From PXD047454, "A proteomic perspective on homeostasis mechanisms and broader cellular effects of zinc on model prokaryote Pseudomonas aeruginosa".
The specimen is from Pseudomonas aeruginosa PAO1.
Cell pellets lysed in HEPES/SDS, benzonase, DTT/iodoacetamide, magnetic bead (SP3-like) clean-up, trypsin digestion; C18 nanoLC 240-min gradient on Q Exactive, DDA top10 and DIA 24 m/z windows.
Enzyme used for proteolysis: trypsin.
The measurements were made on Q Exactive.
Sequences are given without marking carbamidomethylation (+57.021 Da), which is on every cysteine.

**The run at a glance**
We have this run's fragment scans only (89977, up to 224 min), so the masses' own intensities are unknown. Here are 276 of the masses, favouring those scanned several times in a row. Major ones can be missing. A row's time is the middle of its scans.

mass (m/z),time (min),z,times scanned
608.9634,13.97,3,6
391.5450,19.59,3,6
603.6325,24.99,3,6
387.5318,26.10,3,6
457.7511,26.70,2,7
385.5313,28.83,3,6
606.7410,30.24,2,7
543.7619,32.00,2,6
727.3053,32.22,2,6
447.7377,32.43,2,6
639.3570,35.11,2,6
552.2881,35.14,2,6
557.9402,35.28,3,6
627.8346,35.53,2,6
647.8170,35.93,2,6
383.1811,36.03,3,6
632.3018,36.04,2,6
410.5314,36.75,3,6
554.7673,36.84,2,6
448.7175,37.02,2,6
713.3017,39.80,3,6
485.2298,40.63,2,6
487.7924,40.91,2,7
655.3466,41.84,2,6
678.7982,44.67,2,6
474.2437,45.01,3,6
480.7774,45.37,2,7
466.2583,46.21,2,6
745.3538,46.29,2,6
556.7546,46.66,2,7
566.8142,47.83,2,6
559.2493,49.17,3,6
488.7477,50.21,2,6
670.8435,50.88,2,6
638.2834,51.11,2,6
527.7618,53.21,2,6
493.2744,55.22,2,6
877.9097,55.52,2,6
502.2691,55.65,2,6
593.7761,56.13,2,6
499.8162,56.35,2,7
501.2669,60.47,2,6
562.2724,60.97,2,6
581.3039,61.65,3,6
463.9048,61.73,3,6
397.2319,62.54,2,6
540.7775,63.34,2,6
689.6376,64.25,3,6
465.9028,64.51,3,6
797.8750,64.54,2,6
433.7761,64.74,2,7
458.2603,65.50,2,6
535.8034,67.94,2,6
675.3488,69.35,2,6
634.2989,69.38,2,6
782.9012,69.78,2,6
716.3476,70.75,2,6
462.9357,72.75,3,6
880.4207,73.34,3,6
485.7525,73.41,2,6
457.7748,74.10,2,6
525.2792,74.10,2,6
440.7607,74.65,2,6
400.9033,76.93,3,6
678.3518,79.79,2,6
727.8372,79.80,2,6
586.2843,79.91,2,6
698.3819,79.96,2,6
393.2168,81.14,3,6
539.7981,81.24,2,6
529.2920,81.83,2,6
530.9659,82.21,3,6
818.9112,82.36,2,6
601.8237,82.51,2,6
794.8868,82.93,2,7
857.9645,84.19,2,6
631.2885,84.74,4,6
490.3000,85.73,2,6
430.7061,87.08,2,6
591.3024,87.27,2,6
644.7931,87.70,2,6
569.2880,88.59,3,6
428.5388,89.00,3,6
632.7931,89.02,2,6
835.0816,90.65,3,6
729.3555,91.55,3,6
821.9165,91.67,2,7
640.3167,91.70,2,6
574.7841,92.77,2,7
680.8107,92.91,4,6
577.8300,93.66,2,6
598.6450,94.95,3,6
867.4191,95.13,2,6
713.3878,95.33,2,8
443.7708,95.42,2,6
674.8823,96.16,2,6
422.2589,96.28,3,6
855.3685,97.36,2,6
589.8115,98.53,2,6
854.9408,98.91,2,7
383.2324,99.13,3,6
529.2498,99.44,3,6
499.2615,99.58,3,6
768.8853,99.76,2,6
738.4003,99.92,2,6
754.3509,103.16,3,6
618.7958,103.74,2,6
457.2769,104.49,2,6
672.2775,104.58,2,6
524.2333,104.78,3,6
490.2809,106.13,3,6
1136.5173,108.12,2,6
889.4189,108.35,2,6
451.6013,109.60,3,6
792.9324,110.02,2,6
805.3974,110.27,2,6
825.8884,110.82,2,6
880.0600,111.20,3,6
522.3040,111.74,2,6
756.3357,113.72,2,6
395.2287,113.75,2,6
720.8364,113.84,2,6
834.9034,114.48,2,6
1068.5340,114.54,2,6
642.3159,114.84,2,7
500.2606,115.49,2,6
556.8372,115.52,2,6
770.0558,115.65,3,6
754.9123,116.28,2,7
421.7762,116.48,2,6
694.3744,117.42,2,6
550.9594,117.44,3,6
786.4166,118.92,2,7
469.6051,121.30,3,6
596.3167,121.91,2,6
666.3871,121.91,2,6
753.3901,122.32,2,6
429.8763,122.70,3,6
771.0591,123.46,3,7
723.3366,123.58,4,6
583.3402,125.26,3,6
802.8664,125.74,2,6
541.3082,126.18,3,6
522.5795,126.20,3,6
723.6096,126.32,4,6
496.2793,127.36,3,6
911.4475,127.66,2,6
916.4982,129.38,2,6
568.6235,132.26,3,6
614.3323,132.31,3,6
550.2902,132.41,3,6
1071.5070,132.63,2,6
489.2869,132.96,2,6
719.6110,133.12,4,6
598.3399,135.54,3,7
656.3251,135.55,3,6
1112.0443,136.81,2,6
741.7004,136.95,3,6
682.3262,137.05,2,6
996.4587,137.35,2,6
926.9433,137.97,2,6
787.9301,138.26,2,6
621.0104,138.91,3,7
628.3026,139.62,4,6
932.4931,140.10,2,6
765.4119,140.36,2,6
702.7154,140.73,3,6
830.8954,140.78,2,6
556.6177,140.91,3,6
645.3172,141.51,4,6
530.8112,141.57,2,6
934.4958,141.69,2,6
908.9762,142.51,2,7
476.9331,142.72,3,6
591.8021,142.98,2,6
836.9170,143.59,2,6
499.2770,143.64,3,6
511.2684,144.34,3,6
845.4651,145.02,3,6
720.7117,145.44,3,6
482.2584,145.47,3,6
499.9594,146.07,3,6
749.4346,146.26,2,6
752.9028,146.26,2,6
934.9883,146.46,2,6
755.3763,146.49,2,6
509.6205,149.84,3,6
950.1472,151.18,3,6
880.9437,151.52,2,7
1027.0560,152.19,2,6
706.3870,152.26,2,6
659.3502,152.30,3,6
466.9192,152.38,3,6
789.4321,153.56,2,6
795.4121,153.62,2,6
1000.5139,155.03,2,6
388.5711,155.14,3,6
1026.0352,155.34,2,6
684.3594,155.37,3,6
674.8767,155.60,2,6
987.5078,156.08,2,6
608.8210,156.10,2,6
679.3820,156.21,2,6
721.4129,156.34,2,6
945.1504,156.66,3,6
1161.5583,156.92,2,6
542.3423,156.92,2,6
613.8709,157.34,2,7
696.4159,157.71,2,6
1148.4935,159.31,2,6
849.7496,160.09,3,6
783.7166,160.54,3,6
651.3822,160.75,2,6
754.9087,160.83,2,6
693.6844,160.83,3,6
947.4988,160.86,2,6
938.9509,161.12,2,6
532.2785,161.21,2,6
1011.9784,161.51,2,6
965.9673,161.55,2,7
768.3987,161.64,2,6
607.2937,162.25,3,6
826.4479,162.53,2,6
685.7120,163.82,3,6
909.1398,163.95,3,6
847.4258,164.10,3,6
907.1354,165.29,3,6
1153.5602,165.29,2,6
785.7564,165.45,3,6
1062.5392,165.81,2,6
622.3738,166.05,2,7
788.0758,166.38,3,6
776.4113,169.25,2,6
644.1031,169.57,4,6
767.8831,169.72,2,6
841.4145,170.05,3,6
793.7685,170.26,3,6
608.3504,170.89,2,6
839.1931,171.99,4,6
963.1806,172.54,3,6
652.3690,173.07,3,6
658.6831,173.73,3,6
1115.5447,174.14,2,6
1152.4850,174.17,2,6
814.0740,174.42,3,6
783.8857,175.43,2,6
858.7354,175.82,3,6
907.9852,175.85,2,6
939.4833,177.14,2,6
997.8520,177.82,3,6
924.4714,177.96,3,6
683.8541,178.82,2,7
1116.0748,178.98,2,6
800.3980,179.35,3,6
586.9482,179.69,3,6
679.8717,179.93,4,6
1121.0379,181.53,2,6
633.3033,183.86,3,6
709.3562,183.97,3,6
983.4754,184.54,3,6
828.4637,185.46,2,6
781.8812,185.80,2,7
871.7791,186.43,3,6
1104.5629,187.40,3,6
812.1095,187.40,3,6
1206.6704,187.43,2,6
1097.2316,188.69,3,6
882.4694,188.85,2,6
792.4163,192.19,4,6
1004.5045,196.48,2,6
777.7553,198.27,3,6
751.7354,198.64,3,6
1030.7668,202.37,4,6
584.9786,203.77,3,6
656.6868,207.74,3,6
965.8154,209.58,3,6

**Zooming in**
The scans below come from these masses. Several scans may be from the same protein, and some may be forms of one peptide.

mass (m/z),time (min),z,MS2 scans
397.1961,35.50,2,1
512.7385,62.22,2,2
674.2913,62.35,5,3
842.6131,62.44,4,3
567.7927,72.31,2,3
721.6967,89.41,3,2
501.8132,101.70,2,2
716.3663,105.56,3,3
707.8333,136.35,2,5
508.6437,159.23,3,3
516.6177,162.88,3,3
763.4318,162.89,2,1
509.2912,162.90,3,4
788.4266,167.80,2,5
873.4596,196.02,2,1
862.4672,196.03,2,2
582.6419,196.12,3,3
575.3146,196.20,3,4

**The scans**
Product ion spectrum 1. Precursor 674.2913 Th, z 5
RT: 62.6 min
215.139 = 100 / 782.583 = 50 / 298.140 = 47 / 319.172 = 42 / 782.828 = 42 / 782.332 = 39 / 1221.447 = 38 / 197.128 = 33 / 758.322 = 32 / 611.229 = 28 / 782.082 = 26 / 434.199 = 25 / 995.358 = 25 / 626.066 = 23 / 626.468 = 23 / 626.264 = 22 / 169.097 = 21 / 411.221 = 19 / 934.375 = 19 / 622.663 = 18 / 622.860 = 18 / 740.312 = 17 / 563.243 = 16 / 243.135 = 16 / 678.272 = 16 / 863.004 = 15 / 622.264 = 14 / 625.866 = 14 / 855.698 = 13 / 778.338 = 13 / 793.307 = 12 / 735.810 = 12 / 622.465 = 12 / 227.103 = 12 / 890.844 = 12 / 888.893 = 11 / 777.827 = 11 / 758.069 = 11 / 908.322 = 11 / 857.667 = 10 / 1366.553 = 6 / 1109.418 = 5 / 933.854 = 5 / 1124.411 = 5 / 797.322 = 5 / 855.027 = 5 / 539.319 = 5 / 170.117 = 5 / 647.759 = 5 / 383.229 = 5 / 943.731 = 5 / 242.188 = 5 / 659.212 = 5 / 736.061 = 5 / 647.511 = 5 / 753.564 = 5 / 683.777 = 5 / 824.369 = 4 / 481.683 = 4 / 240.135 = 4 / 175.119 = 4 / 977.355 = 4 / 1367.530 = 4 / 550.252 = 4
Matched peaks:
y1 +R 175.119
y3 +SG 319.172
y4 +D 434.199
y5 +E 563.243
y6 +D 678.272
y7 +D 793.307
y8 +D 908.322
y9 +S 995.358
y10 +E 1124.411
y11 +P 1221.447
y11++ 611.229
y14++ +DEK 797.322
y17++ +SAD 933.854
y23+++ 863.004
y28^5 625.866
b2 +EI 243.135
b4 +PA 411.221
y9-H2O 977.355
a2 215.139
a4 383.229
internal-PAE 298.140
internal-PAELK 539.319
internal-PESDDD 659.212
y28^5 isotope 626.066
y28^5 2nd isotope 626.264
y28^5 3rd isotope 626.468
Call: EIPAELKPENQDHSADDEKPESDDDEDSGR
Conf.: 0.99
Source protein: Outer membrane protein assembly factor BamD (bamD, P33641)

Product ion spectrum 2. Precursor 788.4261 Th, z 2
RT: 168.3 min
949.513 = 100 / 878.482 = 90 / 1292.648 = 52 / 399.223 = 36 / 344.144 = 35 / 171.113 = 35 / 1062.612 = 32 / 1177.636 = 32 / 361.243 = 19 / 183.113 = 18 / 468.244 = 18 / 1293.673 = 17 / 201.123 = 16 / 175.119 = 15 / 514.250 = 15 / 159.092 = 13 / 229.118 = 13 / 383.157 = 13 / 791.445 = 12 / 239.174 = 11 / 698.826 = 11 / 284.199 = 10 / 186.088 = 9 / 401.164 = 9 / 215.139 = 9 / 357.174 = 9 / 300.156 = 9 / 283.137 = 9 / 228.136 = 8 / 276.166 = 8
Matched peaks:
y3 +TLK 361.243
y7 791.445
y8 +S 878.482
y9 +A 949.513
y10 +L 1062.612
y11 +D 1177.636
y12 +D 1292.648
b2 +LG 171.113
b3 +L 284.199
b4 +D 399.223
b5 +D 514.250
internal-SL-H2O 183.113
internal-SL 201.123
internal-TL 215.139
internal-LD 229.118
internal-DLA 300.156
internal-LDD 344.144
internal-GLDD 401.164
Call: LGLDDLASTSLETLK
Conf.: 0.99
Source protein: Outer membrane protein assembly factor BamD (bamD, P33641)

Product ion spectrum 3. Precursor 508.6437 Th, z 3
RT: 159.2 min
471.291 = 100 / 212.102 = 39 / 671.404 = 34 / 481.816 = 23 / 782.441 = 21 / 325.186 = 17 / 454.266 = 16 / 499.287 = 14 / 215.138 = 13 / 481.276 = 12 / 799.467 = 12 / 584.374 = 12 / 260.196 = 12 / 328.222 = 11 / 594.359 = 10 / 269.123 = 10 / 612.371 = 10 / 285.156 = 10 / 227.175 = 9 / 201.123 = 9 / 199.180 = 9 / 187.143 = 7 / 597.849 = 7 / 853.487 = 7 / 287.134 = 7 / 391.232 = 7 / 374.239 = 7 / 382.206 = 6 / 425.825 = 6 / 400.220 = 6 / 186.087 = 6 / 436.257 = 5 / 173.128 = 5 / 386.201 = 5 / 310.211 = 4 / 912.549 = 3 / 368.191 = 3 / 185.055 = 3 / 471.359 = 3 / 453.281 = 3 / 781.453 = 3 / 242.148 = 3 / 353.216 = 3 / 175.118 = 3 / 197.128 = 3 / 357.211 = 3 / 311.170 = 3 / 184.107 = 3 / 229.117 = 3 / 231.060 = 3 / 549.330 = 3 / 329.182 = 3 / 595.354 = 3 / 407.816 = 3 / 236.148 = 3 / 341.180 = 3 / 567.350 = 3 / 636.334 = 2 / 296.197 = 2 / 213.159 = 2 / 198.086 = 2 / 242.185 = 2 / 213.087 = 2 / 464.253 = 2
Matched peaks:
y2 +LK 260.196
y3 +N 374.239
y4 +P 471.291
y4++ 236.148
y5 +L 584.374
y6 +S 671.404
y7 +Q 799.467
y8 +L 912.549
b3 +VGQ 285.156
b4 +T 386.201
b5 +L 499.287
b6 +L 612.371
y2-H2O 242.185
y3-NH3 357.211
y4-H2O 453.281
y4-NH3 454.266
y5-NH3 567.350
y7-H2O 781.453
y7-NH3 782.441
y7-H2O++ 391.232
b4-H2O 368.191
b5-H2O 481.276
b6-H2O 594.359
internal-SL-CO 173.128
internal-PN-CO 184.107
internal-GQ 186.087
internal-TL-CO 187.143
internal-TL-H2O 197.128
internal-LL-CO 199.180
internal-SL 201.123
internal-PN 212.102
internal-TL 215.138
internal-LL 227.175
internal-LQ 242.148
internal-GQT-H2O 269.123
internal-GQT 287.134
internal-TLL-H2O 310.211
internal-LQS-H2O 311.170
internal-LPN 325.186
internal-TLL 328.222
internal-LQS 329.182
internal-GQTL 400.220
Call: VGQTLLLQSLPNLK
Conf.: 0.99
Source protein: Cytosol aminopeptidase (pepA, O68822)

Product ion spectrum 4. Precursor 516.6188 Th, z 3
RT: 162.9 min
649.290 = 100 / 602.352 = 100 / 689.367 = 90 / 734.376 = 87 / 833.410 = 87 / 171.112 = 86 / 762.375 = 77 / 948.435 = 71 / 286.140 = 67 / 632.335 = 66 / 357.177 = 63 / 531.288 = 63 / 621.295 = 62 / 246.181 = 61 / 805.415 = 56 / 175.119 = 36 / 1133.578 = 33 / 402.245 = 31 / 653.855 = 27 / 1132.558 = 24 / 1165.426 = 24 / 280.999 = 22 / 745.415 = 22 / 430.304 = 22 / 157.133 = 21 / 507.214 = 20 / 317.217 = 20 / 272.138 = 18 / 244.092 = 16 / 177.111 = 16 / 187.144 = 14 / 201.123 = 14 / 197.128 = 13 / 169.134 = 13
Matched peaks:
y2 +VK 246.181
y3 +A 317.217
y4 +L 430.304
y6 +GD 602.352
y14++ 653.855
y15++ +A 689.367
b2 +GL 171.112
b6 507.214
b8 +AA 649.290
b9 +L 762.375
b10 +A 833.410
a8 621.295
a9 734.376
a10 805.415
internal-LGD 286.140
internal-ALGD 357.177
Call: GLAGADAALALGDLAVK, carrying a sodium ion in place of a proton (+21.982 Da) at an undetermined site
Conf.: 0.90
Source protein: Cytosol aminopeptidase (pepA, O68822)

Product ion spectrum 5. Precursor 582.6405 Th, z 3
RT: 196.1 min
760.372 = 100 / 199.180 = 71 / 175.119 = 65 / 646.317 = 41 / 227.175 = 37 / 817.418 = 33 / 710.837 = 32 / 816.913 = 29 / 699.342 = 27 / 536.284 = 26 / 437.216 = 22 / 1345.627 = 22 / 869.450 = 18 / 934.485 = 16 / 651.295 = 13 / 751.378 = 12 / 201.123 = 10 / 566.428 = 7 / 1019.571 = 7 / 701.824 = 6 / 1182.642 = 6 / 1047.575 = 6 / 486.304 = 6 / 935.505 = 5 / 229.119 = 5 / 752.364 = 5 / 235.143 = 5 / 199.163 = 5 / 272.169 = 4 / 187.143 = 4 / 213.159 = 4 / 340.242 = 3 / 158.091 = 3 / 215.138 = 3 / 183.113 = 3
Matched peaks:
y1 +R 175.119
y3 +FD 437.216
y4 +V 536.284
y5 +Y 699.342
y7 +GL 869.450
y11++ 646.317
y12++ +E 710.837
y13++ +V 760.372
y14++ +L 816.913
b2 +LL 227.175
b9 934.485
b10 +L 1047.575
y1-NH3 158.091
y12-H2O++ 701.824
a2 199.180
a10 1019.571
internal-TL-CO 187.143
internal-VE-CO 201.123
internal-LV 213.159
internal-TL 215.138
internal-VE 229.119
y14++ isotope 817.418
Call: LLVETLADGLYVFDR with a sodium ion in place of a proton (+21.982 Da) (unlocalised)
Conf.: 0.90
Source protein: Cytosol aminopeptidase (pepA, O68822)

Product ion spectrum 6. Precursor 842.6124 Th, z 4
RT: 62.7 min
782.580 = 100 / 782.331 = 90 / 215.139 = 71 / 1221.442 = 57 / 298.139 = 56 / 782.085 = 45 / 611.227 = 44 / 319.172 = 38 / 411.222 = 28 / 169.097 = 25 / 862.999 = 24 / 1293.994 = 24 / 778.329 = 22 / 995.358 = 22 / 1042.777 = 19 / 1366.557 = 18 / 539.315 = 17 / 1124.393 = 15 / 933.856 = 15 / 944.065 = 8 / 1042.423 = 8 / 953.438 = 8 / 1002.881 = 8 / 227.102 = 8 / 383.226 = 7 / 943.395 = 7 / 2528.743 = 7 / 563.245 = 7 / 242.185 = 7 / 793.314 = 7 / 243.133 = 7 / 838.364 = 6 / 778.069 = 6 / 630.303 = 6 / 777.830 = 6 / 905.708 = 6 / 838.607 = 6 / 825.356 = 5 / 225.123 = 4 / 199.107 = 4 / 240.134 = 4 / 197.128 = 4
The same neutral mass as scan 1, in a different charge state and at about the same time. The peaks in common include scan 1's y3, y5, y9, y10, y11, y11++, y17++ and y23+++.
Matched peaks:
y3 +SGR 319.172
y5 +ED 563.245
y9 995.358
y10 +E 1124.393
y11 +P 1221.442
y11++ 611.227
y17++ 933.856
y23++ 1293.994
y23+++ 862.999
y24+++ +K 905.708
y25+++ +L 943.395
y28++++ +PAE 782.085
b2 +EI 243.133
b4 +PA 411.222
b2-H2O 225.123
a2 215.139
a4 383.226
p-NH3++++ 838.364
internal-PA 169.097
internal-PE-CO 199.107
internal-PE 227.102
internal-LK 242.185
internal-PAE 298.139
internal-PAELK 539.315
y28++++ isotope 782.331
y28++++ 2nd isotope 782.580
Call: EIPAELKPENQDHSADDEKPESDDDEDSGR
Conf.: 0.90
Source protein: Outer membrane protein assembly factor BamD (bamD, P33641)

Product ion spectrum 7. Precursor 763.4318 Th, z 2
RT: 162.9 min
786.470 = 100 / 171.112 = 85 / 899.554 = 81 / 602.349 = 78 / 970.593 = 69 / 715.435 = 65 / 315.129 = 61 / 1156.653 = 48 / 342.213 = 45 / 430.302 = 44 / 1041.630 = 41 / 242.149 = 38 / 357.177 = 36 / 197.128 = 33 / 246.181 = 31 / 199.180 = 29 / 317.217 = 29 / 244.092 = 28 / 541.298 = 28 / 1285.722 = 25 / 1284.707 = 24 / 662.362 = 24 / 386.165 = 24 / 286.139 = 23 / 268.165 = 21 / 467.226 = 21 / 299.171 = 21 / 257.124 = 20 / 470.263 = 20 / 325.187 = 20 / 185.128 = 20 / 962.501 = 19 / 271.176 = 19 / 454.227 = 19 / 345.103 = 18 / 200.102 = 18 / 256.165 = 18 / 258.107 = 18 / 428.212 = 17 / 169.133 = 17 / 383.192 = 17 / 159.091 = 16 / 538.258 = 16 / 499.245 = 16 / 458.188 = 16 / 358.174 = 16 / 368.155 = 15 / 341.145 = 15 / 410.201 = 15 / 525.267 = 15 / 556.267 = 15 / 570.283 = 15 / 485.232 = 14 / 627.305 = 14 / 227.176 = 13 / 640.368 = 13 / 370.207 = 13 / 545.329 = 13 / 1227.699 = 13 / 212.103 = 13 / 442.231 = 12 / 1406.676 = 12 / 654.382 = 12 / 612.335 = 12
Against scan 4, this peptide measures about 21.99 Da lighter. Shared peaks include that scan's b2, y2, y3, y4 and y6. Shifted by that mass: that scan's b6 to 485.232, b8 to 627.305.
Matched peaks:
y2 +VK 246.181
y3 +A 317.217
y4 +L 430.302
y5 +D 545.329
y6 +G 602.349
y7 +L 715.435
y8 +A 786.470
y9 +L 899.554
y10 +A 970.593
y11 +A 1041.630
y12 +D 1156.653
y13 +A 1227.699
y14 +G 1284.707
b2 +GL 171.112
b3 +A 242.149
b4 +G 299.171
b5 +A 370.207
b6 +D 485.232
b7 +A 556.267
b8 +A 627.305
b6-H2O 467.226
b7-H2O 538.258
a4 271.176
a5 342.213
internal-LA 185.128
internal-AGA 200.102
internal-GAD 244.092
internal-AAL 256.165
internal-ADA 258.107
internal-LGD 286.139
internal-AGAD 315.129
internal-ALGD 357.177
Call: GLAGADAALALGDLAVK
Conf.: 0.99
Source protein: Cytosol aminopeptidase (pepA, O68822)

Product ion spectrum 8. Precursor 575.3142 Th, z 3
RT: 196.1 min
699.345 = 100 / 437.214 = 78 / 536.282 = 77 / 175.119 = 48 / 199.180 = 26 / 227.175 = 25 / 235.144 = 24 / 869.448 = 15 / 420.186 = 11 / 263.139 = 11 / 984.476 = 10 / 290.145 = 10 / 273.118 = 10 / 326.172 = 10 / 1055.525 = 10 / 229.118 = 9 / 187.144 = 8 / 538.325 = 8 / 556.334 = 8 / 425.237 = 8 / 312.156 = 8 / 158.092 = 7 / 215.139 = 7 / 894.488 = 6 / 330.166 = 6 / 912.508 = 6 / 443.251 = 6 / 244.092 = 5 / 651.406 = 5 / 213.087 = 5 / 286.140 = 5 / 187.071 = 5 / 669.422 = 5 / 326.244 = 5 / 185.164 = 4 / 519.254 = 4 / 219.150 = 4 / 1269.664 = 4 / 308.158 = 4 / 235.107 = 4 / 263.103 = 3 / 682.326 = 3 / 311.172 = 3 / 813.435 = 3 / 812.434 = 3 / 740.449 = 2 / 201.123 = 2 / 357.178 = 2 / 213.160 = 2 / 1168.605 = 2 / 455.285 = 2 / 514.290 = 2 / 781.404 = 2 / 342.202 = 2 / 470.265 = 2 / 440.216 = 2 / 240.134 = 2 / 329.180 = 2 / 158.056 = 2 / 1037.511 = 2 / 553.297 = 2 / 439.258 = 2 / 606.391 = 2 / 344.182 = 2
Relative to scan 5, this peptide measures about 21.98 Da lighter. Recurring here: scan 5's b2, y1, y3, y4, y5 and y7. Moved by the same mass: that scan's b9 to 912.508.
Matched peaks:
y1 +R 175.119
y2 +D 290.145
y3 +F 437.214
y4 +V 536.282
y5 +Y 699.345
y6 +L 812.434
y7 +G 869.448
y8 +D 984.476
y9 +A 1055.525
y10 +L 1168.605
y11 +T 1269.664
b2 +LL 227.175
b3 +V 326.244
b4 +E 455.285
b5 +T 556.334
b6 +L 669.422
b7 +A 740.449
b9 +DG 912.508
y1-NH3 158.092
y2-NH3 273.118
y3-NH3 420.186
y4-NH3 519.254
y5-NH3 682.326
y9-H2O 1037.511
b5-H2O 538.325
b6-H2O 651.406
b9-H2O 894.488
a2 199.180
internal-LV-CO 185.164
internal-AD 187.071
internal-TL-CO 187.144
internal-VE-CO 201.123
internal-LV 213.160
internal-TL 215.139
internal-VE 229.118
internal-FD-CO 235.107
internal-YV-CO 235.144
internal-ADG 244.092
internal-FD 263.103
internal-YV 263.139
internal-DGL 286.140
internal-VET-H2O 312.156
internal-ETL-H2O 326.172
internal-VET 330.166
internal-LVE 342.202
internal-ETL 344.182
internal-LADG 357.178
internal-LVET 443.251
Call: LLVETLADGLYVFDR
Conf.: 0.99
Source protein: Cytosol aminopeptidase (pepA, O68822)

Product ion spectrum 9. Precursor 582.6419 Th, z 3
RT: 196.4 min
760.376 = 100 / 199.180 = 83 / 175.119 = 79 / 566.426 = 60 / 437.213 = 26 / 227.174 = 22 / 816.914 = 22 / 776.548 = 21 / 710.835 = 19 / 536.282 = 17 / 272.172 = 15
Matched peaks:
y1 +R 175.119
y3 +FD 437.213
y4 +V 536.282
y12++ 710.835
y13++ +V 760.376
y14++ +L 816.914
b2 +LL 227.174
a2 199.180
Call: LLVETLADGLYVFDR plus a sodium ion in place of a proton (+21.982 Da), site not determined
Conf.: 0.40
Source protein: Cytosol aminopeptidase (pepA, O68822), if the peptide is right

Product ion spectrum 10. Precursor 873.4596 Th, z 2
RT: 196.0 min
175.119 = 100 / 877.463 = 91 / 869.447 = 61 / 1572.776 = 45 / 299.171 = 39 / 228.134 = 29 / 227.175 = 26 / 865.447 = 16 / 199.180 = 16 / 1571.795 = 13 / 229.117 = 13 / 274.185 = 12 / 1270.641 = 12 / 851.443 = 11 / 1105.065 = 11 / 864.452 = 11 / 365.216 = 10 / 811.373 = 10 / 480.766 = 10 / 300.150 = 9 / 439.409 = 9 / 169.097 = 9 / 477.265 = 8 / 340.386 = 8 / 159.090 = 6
Matched peaks: -
Call: none found

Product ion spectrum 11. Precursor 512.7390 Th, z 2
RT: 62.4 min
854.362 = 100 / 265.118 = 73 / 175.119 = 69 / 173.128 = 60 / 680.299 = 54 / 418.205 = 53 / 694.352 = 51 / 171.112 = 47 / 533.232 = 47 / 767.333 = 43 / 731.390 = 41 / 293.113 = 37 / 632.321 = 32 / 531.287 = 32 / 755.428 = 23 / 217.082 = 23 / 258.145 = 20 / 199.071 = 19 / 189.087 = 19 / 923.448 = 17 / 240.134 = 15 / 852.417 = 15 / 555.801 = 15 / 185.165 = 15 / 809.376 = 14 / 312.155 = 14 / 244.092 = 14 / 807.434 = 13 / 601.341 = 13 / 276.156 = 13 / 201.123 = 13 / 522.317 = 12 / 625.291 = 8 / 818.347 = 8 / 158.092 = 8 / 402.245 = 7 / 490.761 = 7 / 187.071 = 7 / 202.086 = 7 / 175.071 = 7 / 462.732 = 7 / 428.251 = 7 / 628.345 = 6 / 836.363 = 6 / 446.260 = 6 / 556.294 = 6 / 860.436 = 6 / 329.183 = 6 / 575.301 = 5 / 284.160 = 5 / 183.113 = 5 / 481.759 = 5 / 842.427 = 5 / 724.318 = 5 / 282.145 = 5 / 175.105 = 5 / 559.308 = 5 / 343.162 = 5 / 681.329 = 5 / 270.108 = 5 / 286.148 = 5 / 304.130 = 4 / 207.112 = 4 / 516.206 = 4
Matched peaks:
y1 +R 175.119
y3 +QD 418.205
y4 +D 533.232
y5 +F 680.299
y6 +S 767.333
y7 +S 854.362
b2 +GL 171.112
b3 +S 258.145
y1-NH3 158.092
y4-NH3 516.206
b3-H2O 240.134
Call: GLSSFDQDR
Conf.: 0.99
Source protein: Outer membrane protein assembly factor BamD (bamD, P33641)
Probable second peptide in the scan: YEVGEGIEK, 2+, precursor 512.25. Ions: y2 276.156, b2 293.113, y4 446.260, y5 575.301, y6 632.321, y7 731.390, y8 860.436

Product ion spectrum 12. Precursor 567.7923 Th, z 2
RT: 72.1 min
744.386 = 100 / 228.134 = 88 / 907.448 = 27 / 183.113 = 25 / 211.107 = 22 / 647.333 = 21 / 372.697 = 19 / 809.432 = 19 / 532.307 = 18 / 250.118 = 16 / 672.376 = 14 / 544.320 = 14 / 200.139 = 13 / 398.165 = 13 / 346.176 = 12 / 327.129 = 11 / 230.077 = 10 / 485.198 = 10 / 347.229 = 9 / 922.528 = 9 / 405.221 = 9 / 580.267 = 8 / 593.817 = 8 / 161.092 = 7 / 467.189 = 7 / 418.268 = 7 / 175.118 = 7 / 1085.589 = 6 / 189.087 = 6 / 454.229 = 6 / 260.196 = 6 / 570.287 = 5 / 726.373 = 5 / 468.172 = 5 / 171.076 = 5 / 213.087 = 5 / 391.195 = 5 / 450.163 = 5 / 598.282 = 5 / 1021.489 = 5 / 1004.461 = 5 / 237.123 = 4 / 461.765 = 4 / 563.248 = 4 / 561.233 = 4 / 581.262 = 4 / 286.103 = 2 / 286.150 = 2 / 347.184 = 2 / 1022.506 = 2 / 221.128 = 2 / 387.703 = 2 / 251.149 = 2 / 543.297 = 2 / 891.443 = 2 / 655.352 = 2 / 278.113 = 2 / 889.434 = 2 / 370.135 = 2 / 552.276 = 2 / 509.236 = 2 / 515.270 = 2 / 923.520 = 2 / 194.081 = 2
Matched peaks:
y2 +LK 260.196
y3 +S 347.229
y4 +A 418.268
y5 +N 532.307
y6 +D 647.333
y7 +P 744.386
y7++ 372.697
y8 +Y 907.448
y8++ 454.229
y9 +N 1021.489
b2 +LN 228.134
b3 +Y 391.195
y7-H2O 726.373
y8-H2O 889.434
y9-NH3 1004.461
b2-NH3 211.107
a2 200.139
internal-PD 213.087
internal-DN 230.077
internal-NY-CO 250.118
internal-NY 278.113
internal-PDN 327.129
internal-PDNA 398.165
internal-PDNAS 485.198
internal-PDNASL 598.282
Call: LNYPDNASLK
Conf.: 0.99
Source protein: Outer membrane protein assembly factor BamD (bamD, P33641)
Probable second peptide in the scan: STDNVTYLHQGIAQR, 3+, precursor 568.29. Ions: y1 175.118, b2 189.087, y5 544.320, y6 672.376, y7 809.432, y9 1085.589

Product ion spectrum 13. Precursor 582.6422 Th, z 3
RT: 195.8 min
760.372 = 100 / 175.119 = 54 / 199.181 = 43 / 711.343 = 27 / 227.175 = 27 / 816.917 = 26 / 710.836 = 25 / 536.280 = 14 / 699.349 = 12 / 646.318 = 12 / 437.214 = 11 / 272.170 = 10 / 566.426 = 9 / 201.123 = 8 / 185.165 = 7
The same precursor as scan 5 and at about the same time. Recurring here: scan 5's y1, y3, y4, y5, y11++, y12++, y13++ and y14++.
Matched peaks:
y1 +R 175.119
y3 +FD 437.214
y4 +V 536.280
y5 +Y 699.349
y11++ 646.318
y12++ +E 710.836
y13++ +V 760.372
y14++ +L 816.917
b2 +LL 227.175
a2 199.181
y12++ isotope 711.343
Call: LLVETLADGLYVFDR + a sodium ion in place of a proton (+21.982 Da) (site open)
Conf.: 0.90
Source protein: Cytosol aminopeptidase (pepA, O68822)

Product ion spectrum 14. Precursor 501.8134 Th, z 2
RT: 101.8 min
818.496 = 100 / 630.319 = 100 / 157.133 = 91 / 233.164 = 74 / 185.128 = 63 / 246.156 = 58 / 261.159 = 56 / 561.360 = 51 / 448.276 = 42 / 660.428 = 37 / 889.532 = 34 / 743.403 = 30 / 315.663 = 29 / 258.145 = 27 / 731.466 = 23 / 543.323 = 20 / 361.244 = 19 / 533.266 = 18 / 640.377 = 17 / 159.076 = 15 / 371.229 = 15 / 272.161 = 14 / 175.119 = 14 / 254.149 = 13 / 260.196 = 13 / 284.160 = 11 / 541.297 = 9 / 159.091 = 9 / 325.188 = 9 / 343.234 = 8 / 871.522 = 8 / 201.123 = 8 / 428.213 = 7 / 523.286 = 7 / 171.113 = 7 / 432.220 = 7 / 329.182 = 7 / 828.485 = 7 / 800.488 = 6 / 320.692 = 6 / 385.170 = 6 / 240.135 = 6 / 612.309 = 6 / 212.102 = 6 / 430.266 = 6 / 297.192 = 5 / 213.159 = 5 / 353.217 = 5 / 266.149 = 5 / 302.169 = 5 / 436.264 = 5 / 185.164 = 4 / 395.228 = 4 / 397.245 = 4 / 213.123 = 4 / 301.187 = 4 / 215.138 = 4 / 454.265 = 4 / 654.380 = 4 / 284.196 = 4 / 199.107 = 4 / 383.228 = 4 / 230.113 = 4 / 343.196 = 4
Matched peaks:
y2 +LK 260.196
y3 +T 361.244
y4 +S 448.276
y5 +L 561.360
y6 +V 660.428
y7 +A 731.466
y8 +S 818.496
y9 +A 889.532
b2 +LA 185.128
b3 +S 272.161
b4 +A 343.196
y3-H2O 343.234
y4-H2O 430.266
y8-H2O 800.488
y9-H2O 871.522
y9-H2O++ 436.264
b3-H2O 254.149
b4-H2O 325.188
a2 157.133
internal-AS 159.076
internal-AV 171.113
internal-VL-CO 185.164
internal-LS 201.123
internal-ASA-H2O 212.102
internal-VL 213.159
internal-TL 215.138
internal-ASA 230.113
internal-SAV-H2O 240.135
internal-SAV 258.145
internal-LST-H2O 284.160
internal-AVL 284.196
internal-LST 302.169
internal-ASAV 329.182
internal-SAVL 371.229
Call: LASAVLSTLK
Conf.: 0.99
Source protein: Cytosol aminopeptidase (pepA, O68822)

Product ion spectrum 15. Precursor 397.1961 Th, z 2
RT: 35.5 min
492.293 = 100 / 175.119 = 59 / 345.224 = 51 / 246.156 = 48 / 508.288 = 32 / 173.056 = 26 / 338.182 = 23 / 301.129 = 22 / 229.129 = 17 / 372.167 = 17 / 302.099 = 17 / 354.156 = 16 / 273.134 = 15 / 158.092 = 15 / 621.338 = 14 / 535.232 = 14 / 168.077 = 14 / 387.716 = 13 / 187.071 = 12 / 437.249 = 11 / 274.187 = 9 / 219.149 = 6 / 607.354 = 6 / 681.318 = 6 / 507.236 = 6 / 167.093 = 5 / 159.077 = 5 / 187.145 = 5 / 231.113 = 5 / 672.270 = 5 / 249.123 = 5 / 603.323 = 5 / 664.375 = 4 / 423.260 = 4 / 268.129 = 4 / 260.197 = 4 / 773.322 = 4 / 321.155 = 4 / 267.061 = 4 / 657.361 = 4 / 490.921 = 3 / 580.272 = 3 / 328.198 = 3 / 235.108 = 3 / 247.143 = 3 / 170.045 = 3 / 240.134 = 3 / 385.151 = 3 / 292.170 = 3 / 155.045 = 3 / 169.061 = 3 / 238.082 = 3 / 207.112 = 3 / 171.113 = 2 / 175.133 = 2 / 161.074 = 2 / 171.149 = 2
Matched peaks:
y1 +R 175.119
y2 +A 246.156
y3 +V 345.224
y4 +F 492.293
y5 +E 621.338
b2 +DG 173.056
b3 +E 302.099
y1-NH3 158.092
y2-NH3 229.129
y3-NH3 328.198
y5-H2O 603.323
b2-H2O 155.045
internal-GE-CO 159.077
internal-GE-H2O 169.061
internal-VA 171.113
internal-GE 187.071
internal-FV-CO 219.149
internal-FV 247.143
Call: DGEFVAR
Conf.: 0.99
Source protein: Outer membrane protein assembly factor BamD (bamD, P33641)
Probable second peptide in the scan: QGVAVYR, 2+, precursor 396.72. Ions: y2 338.182, y3 437.249, y4 508.288, y5 607.354, y6 664.375

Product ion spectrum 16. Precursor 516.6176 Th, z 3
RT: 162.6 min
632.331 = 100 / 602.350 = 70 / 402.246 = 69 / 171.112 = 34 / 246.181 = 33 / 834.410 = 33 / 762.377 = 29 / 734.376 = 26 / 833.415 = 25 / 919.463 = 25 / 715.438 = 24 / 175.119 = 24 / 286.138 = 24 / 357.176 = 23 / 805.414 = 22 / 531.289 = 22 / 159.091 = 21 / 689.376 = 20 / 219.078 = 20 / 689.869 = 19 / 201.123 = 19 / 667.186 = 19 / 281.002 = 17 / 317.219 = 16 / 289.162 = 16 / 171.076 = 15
Matched peaks:
y2 +VK 246.181
y3 +A 317.219
y6 +GDL 602.350
y7 +L 715.438
y15++ 689.376
b2 +GL 171.112
b9 762.377
b10 +A 833.415
a10 805.414
internal-LGD 286.138
internal-ALGD 357.176
Call: GLAGADAALALGDLAVK and a sodium ion in place of a proton (+21.982 Da), position not fixed by the fragments
Conf.: 0.40
Source protein: Cytosol aminopeptidase (pepA, O68822), if the peptide is right

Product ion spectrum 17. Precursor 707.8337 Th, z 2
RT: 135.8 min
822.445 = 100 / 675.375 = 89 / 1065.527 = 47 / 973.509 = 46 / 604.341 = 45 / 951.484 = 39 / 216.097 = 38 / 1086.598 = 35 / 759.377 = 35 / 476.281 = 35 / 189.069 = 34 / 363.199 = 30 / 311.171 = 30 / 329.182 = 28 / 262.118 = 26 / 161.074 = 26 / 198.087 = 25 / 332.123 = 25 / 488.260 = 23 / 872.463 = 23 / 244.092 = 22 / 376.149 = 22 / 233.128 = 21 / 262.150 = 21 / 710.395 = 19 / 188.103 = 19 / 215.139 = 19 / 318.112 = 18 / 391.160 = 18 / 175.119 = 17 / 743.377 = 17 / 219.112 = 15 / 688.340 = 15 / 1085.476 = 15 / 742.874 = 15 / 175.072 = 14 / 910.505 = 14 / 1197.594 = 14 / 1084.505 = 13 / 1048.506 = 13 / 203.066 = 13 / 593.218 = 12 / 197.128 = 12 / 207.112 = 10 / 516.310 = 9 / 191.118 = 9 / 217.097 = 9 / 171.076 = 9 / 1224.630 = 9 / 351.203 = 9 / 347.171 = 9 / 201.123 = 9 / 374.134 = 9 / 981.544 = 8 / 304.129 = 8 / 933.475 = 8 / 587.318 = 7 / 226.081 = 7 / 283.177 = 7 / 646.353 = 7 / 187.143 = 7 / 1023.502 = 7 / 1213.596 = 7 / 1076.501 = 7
Matched peaks:
y1 +R 175.119
y2 +S 262.150
y3 +T 363.199
y4 +L 476.281
y5 +Q 604.341
y6 +A 675.375
y7 +F 822.445
y8 +E 951.484
y9 +N 1065.527
b2 +DS 203.066
b5 +FNE 593.218
y5-NH3 587.318
y8-H2O 933.475
y9-NH3 1048.506
b3-H2O 332.123
a2 175.072
internal-LT-CO 187.143
internal-FA-CO 191.118
internal-LT-H2O 197.128
internal-LT 215.139
internal-FA 219.112
internal-NE-H2O 226.081
internal-NE 244.092
internal-FN 262.118
internal-FAQ 347.171
internal-FNE 391.160
Call: DSFNEFAQLTSR
Conf.: 0.99
Source protein: Outer membrane protein assembly factor BamD (bamD, P33641)
Probable second peptide in the scan: NTILTLAAEHGFK, 2+, precursor 707.89. Ions: b2 216.097, b3 329.182, y3 351.203, y4 488.260, y6 688.340, y7 759.377, y8 872.463, y9 973.509, y10 1086.598

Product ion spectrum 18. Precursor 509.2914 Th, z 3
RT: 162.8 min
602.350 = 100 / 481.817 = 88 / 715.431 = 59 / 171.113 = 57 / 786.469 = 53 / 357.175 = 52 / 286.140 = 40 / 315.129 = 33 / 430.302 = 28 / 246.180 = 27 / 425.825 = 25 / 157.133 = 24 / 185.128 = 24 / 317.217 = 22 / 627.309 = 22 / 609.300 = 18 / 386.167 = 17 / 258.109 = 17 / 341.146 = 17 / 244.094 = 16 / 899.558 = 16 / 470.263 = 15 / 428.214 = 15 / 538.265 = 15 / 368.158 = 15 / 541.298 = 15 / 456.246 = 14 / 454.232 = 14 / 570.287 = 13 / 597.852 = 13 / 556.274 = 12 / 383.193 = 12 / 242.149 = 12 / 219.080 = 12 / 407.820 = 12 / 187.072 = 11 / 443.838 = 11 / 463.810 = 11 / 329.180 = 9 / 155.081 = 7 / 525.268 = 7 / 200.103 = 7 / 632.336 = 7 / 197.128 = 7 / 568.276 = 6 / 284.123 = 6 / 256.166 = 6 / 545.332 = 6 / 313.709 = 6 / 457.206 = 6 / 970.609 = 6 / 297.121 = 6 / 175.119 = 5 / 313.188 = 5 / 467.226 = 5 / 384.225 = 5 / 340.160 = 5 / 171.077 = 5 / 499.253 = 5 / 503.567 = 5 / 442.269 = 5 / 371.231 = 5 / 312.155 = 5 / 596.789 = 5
The same neutral mass as scan 7, at another charge and at about the same time. Shared peaks include that scan's y2, y3, y4, y5, y6, y7, y8 and y9.
Matched peaks:
y2 +VK 246.180
y3 +A 317.217
y4 +L 430.302
y5 +D 545.332
y6 +G 602.350
y7 +L 715.431
y8 +A 786.469
y9 +L 899.558
b2 +GL 171.113
b3 +A 242.149
b7 556.274
b8 +A 627.309
b6-H2O 467.226
b7-H2O 538.265
b8-H2O 609.300
internal-LA-CO 157.133
internal-LA 185.128
internal-AD 187.072
internal-AGA 200.103
internal-GAD 244.094
internal-AAL 256.166
internal-ADA 258.109
internal-LGD 286.140
internal-LAGA 313.188
internal-AGAD 315.129
internal-ALGD 357.175
Call: GLAGADAALALGDLAVK
Conf.: 0.99
Source protein: Cytosol aminopeptidase (pepA, O68822)

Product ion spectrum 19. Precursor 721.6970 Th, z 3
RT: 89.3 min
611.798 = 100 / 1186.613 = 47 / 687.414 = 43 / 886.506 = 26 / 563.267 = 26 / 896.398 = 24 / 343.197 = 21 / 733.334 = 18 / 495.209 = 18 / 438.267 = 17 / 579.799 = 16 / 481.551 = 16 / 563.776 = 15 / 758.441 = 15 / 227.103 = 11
Matched peaks:
y10++ 563.267
y11++ +P 611.798
y14++ +GGE 733.334
b4 343.197
y11-CH4SO++ 579.799
b5-H2O 438.267
internal-EP 227.103
Call: ATLGLIEGGEPPPHM[Oxidation]ETQAAK
Conf.: 0.60
Source protein: Outer membrane protein assembly factor BamD (bamD, P33641), if the peptide is right

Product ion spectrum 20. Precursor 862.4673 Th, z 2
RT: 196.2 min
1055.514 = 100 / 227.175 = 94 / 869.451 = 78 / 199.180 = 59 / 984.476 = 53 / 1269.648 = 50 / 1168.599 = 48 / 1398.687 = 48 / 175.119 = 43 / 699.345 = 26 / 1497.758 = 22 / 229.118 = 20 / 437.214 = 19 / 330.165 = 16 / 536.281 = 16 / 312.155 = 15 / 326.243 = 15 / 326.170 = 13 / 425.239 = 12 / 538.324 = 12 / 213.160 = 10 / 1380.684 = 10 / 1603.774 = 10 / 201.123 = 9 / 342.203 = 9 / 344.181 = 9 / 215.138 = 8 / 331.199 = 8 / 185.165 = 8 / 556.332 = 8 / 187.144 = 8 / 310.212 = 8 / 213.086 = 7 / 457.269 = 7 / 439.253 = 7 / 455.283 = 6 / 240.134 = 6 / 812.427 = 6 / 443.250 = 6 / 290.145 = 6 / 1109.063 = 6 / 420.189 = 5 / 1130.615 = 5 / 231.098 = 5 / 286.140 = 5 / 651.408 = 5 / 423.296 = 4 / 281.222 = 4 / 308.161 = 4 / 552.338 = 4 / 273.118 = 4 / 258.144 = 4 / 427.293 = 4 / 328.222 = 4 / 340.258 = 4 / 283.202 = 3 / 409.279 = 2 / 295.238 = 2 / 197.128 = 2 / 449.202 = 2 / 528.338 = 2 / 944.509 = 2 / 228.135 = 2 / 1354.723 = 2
Same neutral mass as scan 8, at another charge and at about the same time. The peaks in common include that scan's y4, y5, y6, y7, y8, y9, y10 and y11.
Matched peaks:
y1 +R 175.119
y2 +D 290.145
y3 +F 437.214
y4 +V 536.281
y5 +Y 699.345
y6 +L 812.427
y7 +G 869.451
y8 +D 984.476
y9 +A 1055.514
y10 +L 1168.599
y11 +T 1269.648
y12 +E 1398.687
y13 +V 1497.758
b2 +LL 227.175
b3 +V 326.243
b4 +E 455.283
b5 +T 556.332
y2-NH3 273.118
y3-NH3 420.189
y12-H2O 1380.684
b5-H2O 538.324
b6-H2O 651.408
a2 199.180
a4 427.293
a5 528.338
internal-LV-CO 185.165
internal-TL-CO 187.144
internal-TL-H2O 197.128
internal-VE-CO 201.123
internal-ET-H2O 213.086
internal-LV 213.160
internal-TL 215.138
internal-VE 229.118
internal-ET 231.098
internal-DGL 286.140
internal-VET-H2O 312.155
internal-ETL-H2O 326.170
internal-VET 330.165
internal-LVE 342.203
internal-ETL 344.181
internal-LVET 443.250
internal-DGLY 449.202
Call: LLVETLADGLYVFDR
Conf.: 0.99
Source protein: Cytosol aminopeptidase (pepA, O68822)

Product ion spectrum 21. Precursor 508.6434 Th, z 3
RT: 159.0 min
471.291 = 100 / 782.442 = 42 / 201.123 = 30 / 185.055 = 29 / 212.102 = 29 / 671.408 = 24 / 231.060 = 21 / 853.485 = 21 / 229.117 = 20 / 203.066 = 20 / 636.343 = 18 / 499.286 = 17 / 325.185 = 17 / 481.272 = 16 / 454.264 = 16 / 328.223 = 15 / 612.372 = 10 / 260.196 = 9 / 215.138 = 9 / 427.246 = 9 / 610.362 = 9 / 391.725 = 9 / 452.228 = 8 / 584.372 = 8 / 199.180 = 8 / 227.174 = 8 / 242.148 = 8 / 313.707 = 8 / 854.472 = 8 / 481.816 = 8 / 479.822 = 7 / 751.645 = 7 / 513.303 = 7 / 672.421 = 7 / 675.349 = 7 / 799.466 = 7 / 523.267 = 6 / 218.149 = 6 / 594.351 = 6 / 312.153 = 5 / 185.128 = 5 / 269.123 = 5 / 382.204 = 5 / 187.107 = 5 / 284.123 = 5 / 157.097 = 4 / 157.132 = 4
The same precursor as scan 3 and at about the same time. The peaks in common include scan 3's b5, b6, y2, y4, y5, y6 and y7.
Matched peaks:
y2 +LK 260.196
y4 +PN 471.291
y5 +L 584.372
y6 +S 671.408
y7 +Q 799.466
b2 +VG 157.097
b5 +QTL 499.286
b6 +L 612.372
y4-NH3 454.264
y7-NH3 782.442
y7-NH3++ 391.725
b5-H2O 481.272
internal-LL-CO 199.180
internal-SL 201.123
internal-PN 212.102
internal-TL 215.138
internal-LL 227.174
internal-LQ 242.148
internal-LPN 325.185
internal-TLL 328.223
Call: VGQTLLLQSLPNLK
Conf.: 0.99
Source protein: Cytosol aminopeptidase (pepA, O68822)

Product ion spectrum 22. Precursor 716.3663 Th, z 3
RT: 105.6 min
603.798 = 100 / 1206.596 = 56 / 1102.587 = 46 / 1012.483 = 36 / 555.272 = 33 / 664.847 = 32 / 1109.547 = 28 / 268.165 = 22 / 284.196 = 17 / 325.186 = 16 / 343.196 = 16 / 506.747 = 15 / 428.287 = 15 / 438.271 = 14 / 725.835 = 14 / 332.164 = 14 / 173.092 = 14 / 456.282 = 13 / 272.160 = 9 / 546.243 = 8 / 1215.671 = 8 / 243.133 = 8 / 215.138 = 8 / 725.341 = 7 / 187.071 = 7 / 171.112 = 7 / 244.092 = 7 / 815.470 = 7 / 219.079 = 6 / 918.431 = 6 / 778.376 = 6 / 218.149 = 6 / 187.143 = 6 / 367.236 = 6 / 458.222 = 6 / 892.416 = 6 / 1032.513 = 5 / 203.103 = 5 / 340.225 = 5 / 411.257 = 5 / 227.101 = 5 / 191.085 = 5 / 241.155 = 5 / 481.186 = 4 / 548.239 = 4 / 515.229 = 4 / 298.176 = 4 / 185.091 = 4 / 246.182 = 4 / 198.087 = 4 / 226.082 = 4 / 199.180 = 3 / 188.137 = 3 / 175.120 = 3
Matched peaks:
y2 +AK 218.149
y7 778.376
y8++ +H 458.222
y9 +P 1012.483
y9++ 506.747
y10 +P 1109.547
y10++ 555.272
y11 +P 1206.596
y11++ 603.798
y14++ +GGE 725.341
b2 +AT 173.092
b4 +LG 343.196
b5 +L 456.282
y3-NH3 272.160
b3-H2O 268.165
b4-H2O 325.186
b5-H2O 438.271
a5 428.287
internal-LG 171.112
internal-EG 187.071
internal-TL-CO 187.143
internal-TL 215.138
internal-EGG-H2O 226.082
internal-EP 227.101
internal-IE 243.133
internal-EGG 244.092
internal-LGL 284.196
Call: ATLGLIEGGEPPPHMETQAAK
Conf.: 0.99
Source protein: Outer membrane protein assembly factor BamD (bamD, P33641)

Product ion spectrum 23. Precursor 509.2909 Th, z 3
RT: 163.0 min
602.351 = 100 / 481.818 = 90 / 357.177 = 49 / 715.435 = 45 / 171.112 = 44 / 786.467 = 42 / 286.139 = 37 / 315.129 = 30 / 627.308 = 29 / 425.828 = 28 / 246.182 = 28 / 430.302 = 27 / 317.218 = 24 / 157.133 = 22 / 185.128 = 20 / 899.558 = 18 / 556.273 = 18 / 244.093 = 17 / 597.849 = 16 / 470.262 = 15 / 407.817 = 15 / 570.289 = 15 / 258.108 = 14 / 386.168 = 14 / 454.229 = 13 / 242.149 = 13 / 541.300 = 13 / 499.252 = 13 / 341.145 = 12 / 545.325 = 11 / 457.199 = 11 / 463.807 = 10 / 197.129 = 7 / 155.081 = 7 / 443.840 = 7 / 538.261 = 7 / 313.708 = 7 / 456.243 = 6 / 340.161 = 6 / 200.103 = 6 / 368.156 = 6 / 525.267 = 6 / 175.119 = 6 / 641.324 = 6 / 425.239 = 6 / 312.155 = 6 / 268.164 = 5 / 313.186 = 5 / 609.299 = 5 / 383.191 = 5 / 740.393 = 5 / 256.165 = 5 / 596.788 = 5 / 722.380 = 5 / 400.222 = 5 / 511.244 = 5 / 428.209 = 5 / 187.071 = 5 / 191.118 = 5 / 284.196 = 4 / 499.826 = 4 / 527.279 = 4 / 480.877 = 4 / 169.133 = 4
Same precursor as scan 18 and at about the same time. The peaks in common include that scan's y2, y3, y4, y5, y6, y7, y8 and y9.
Matched peaks:
y2 +VK 246.182
y3 +A 317.218
y4 +L 430.302
y5 +D 545.325
y6 +G 602.351
y7 +L 715.435
y8 +A 786.467
y9 +L 899.558
b2 +GL 171.112
b3 +A 242.149
b7 556.273
b8 +A 627.308
b9 +L 740.393
b7-H2O 538.261
b8-H2O 609.299
b9-H2O 722.380
internal-LA-CO 157.133
internal-LA 185.128
internal-AD 187.071
internal-AGA 200.103
internal-GAD 244.093
internal-AAL 256.165
internal-ADA 258.108
internal-LAV 284.196
internal-LGD 286.139
internal-LAGA 313.186
internal-AGAD 315.129
internal-ALGD 357.177
Call: GLAGADAALALGDLAVK
Conf.: 0.99
Source protein: Cytosol aminopeptidase (pepA, O68822)

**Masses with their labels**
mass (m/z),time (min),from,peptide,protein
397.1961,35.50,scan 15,DGEFVAR,bamD
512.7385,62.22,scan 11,GLSSFDQDR,bamD
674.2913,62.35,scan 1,EIPAELKPENQDHSADDEKPESDDDEDSGR,bamD
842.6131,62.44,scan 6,EIPAELKPENQDHSADDEKPESDDDEDSGR,bamD
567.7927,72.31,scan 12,LNYPDNASLK,bamD
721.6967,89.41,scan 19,ATLGLIEGGEPPPHM[Oxidation]ETQAAK (uncertain),"bamD, if the peptide is right"
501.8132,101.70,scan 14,LASAVLSTLK,pepA
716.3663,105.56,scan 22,ATLGLIEGGEPPPHMETQAAK,bamD
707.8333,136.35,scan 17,DSFNEFAQLTSR,bamD
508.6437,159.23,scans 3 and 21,VGQTLLLQSLPNLK,pepA
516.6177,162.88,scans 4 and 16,GLAGADAALALGDLAVK with a sodium ion in place of a proton (+21.982 Da) (unlocalised),pepA
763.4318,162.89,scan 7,GLAGADAALALGDLAVK,pepA
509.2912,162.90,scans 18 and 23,GLAGADAALALGDLAVK,pepA
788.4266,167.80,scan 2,LGLDDLASTSLETLK,bamD
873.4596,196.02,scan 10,unknown,-
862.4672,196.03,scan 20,LLVETLADGLYVFDR,pepA
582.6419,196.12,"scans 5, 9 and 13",LLVETLADGLYVFDR with a sodium ion in place of a proton (+21.982 Da); the site is not settled,pepA
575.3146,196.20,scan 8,LLVETLADGLYVFDR,pepA

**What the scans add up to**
- Scans 1, 2, 6, 11, 12, 15, 17 and 22: 7 peptides of Outer membrane protein assembly factor BamD (bamD, P33641). These scans cover residues 112-120, 141-152, 224-255, 268-288 and 300-329 of its 341 residues. Scan 19 may belong here too.
- Scans 3, 4, 5, 7, 8, 13, 14, 18, 20, 21 and 23: 4 peptides of Cytosol aminopeptidase (pepA, O68822). These scans cover residues 56-69, 92-118 and 128-142 of its 495 residues. Scans 9 and 16 may belong here too.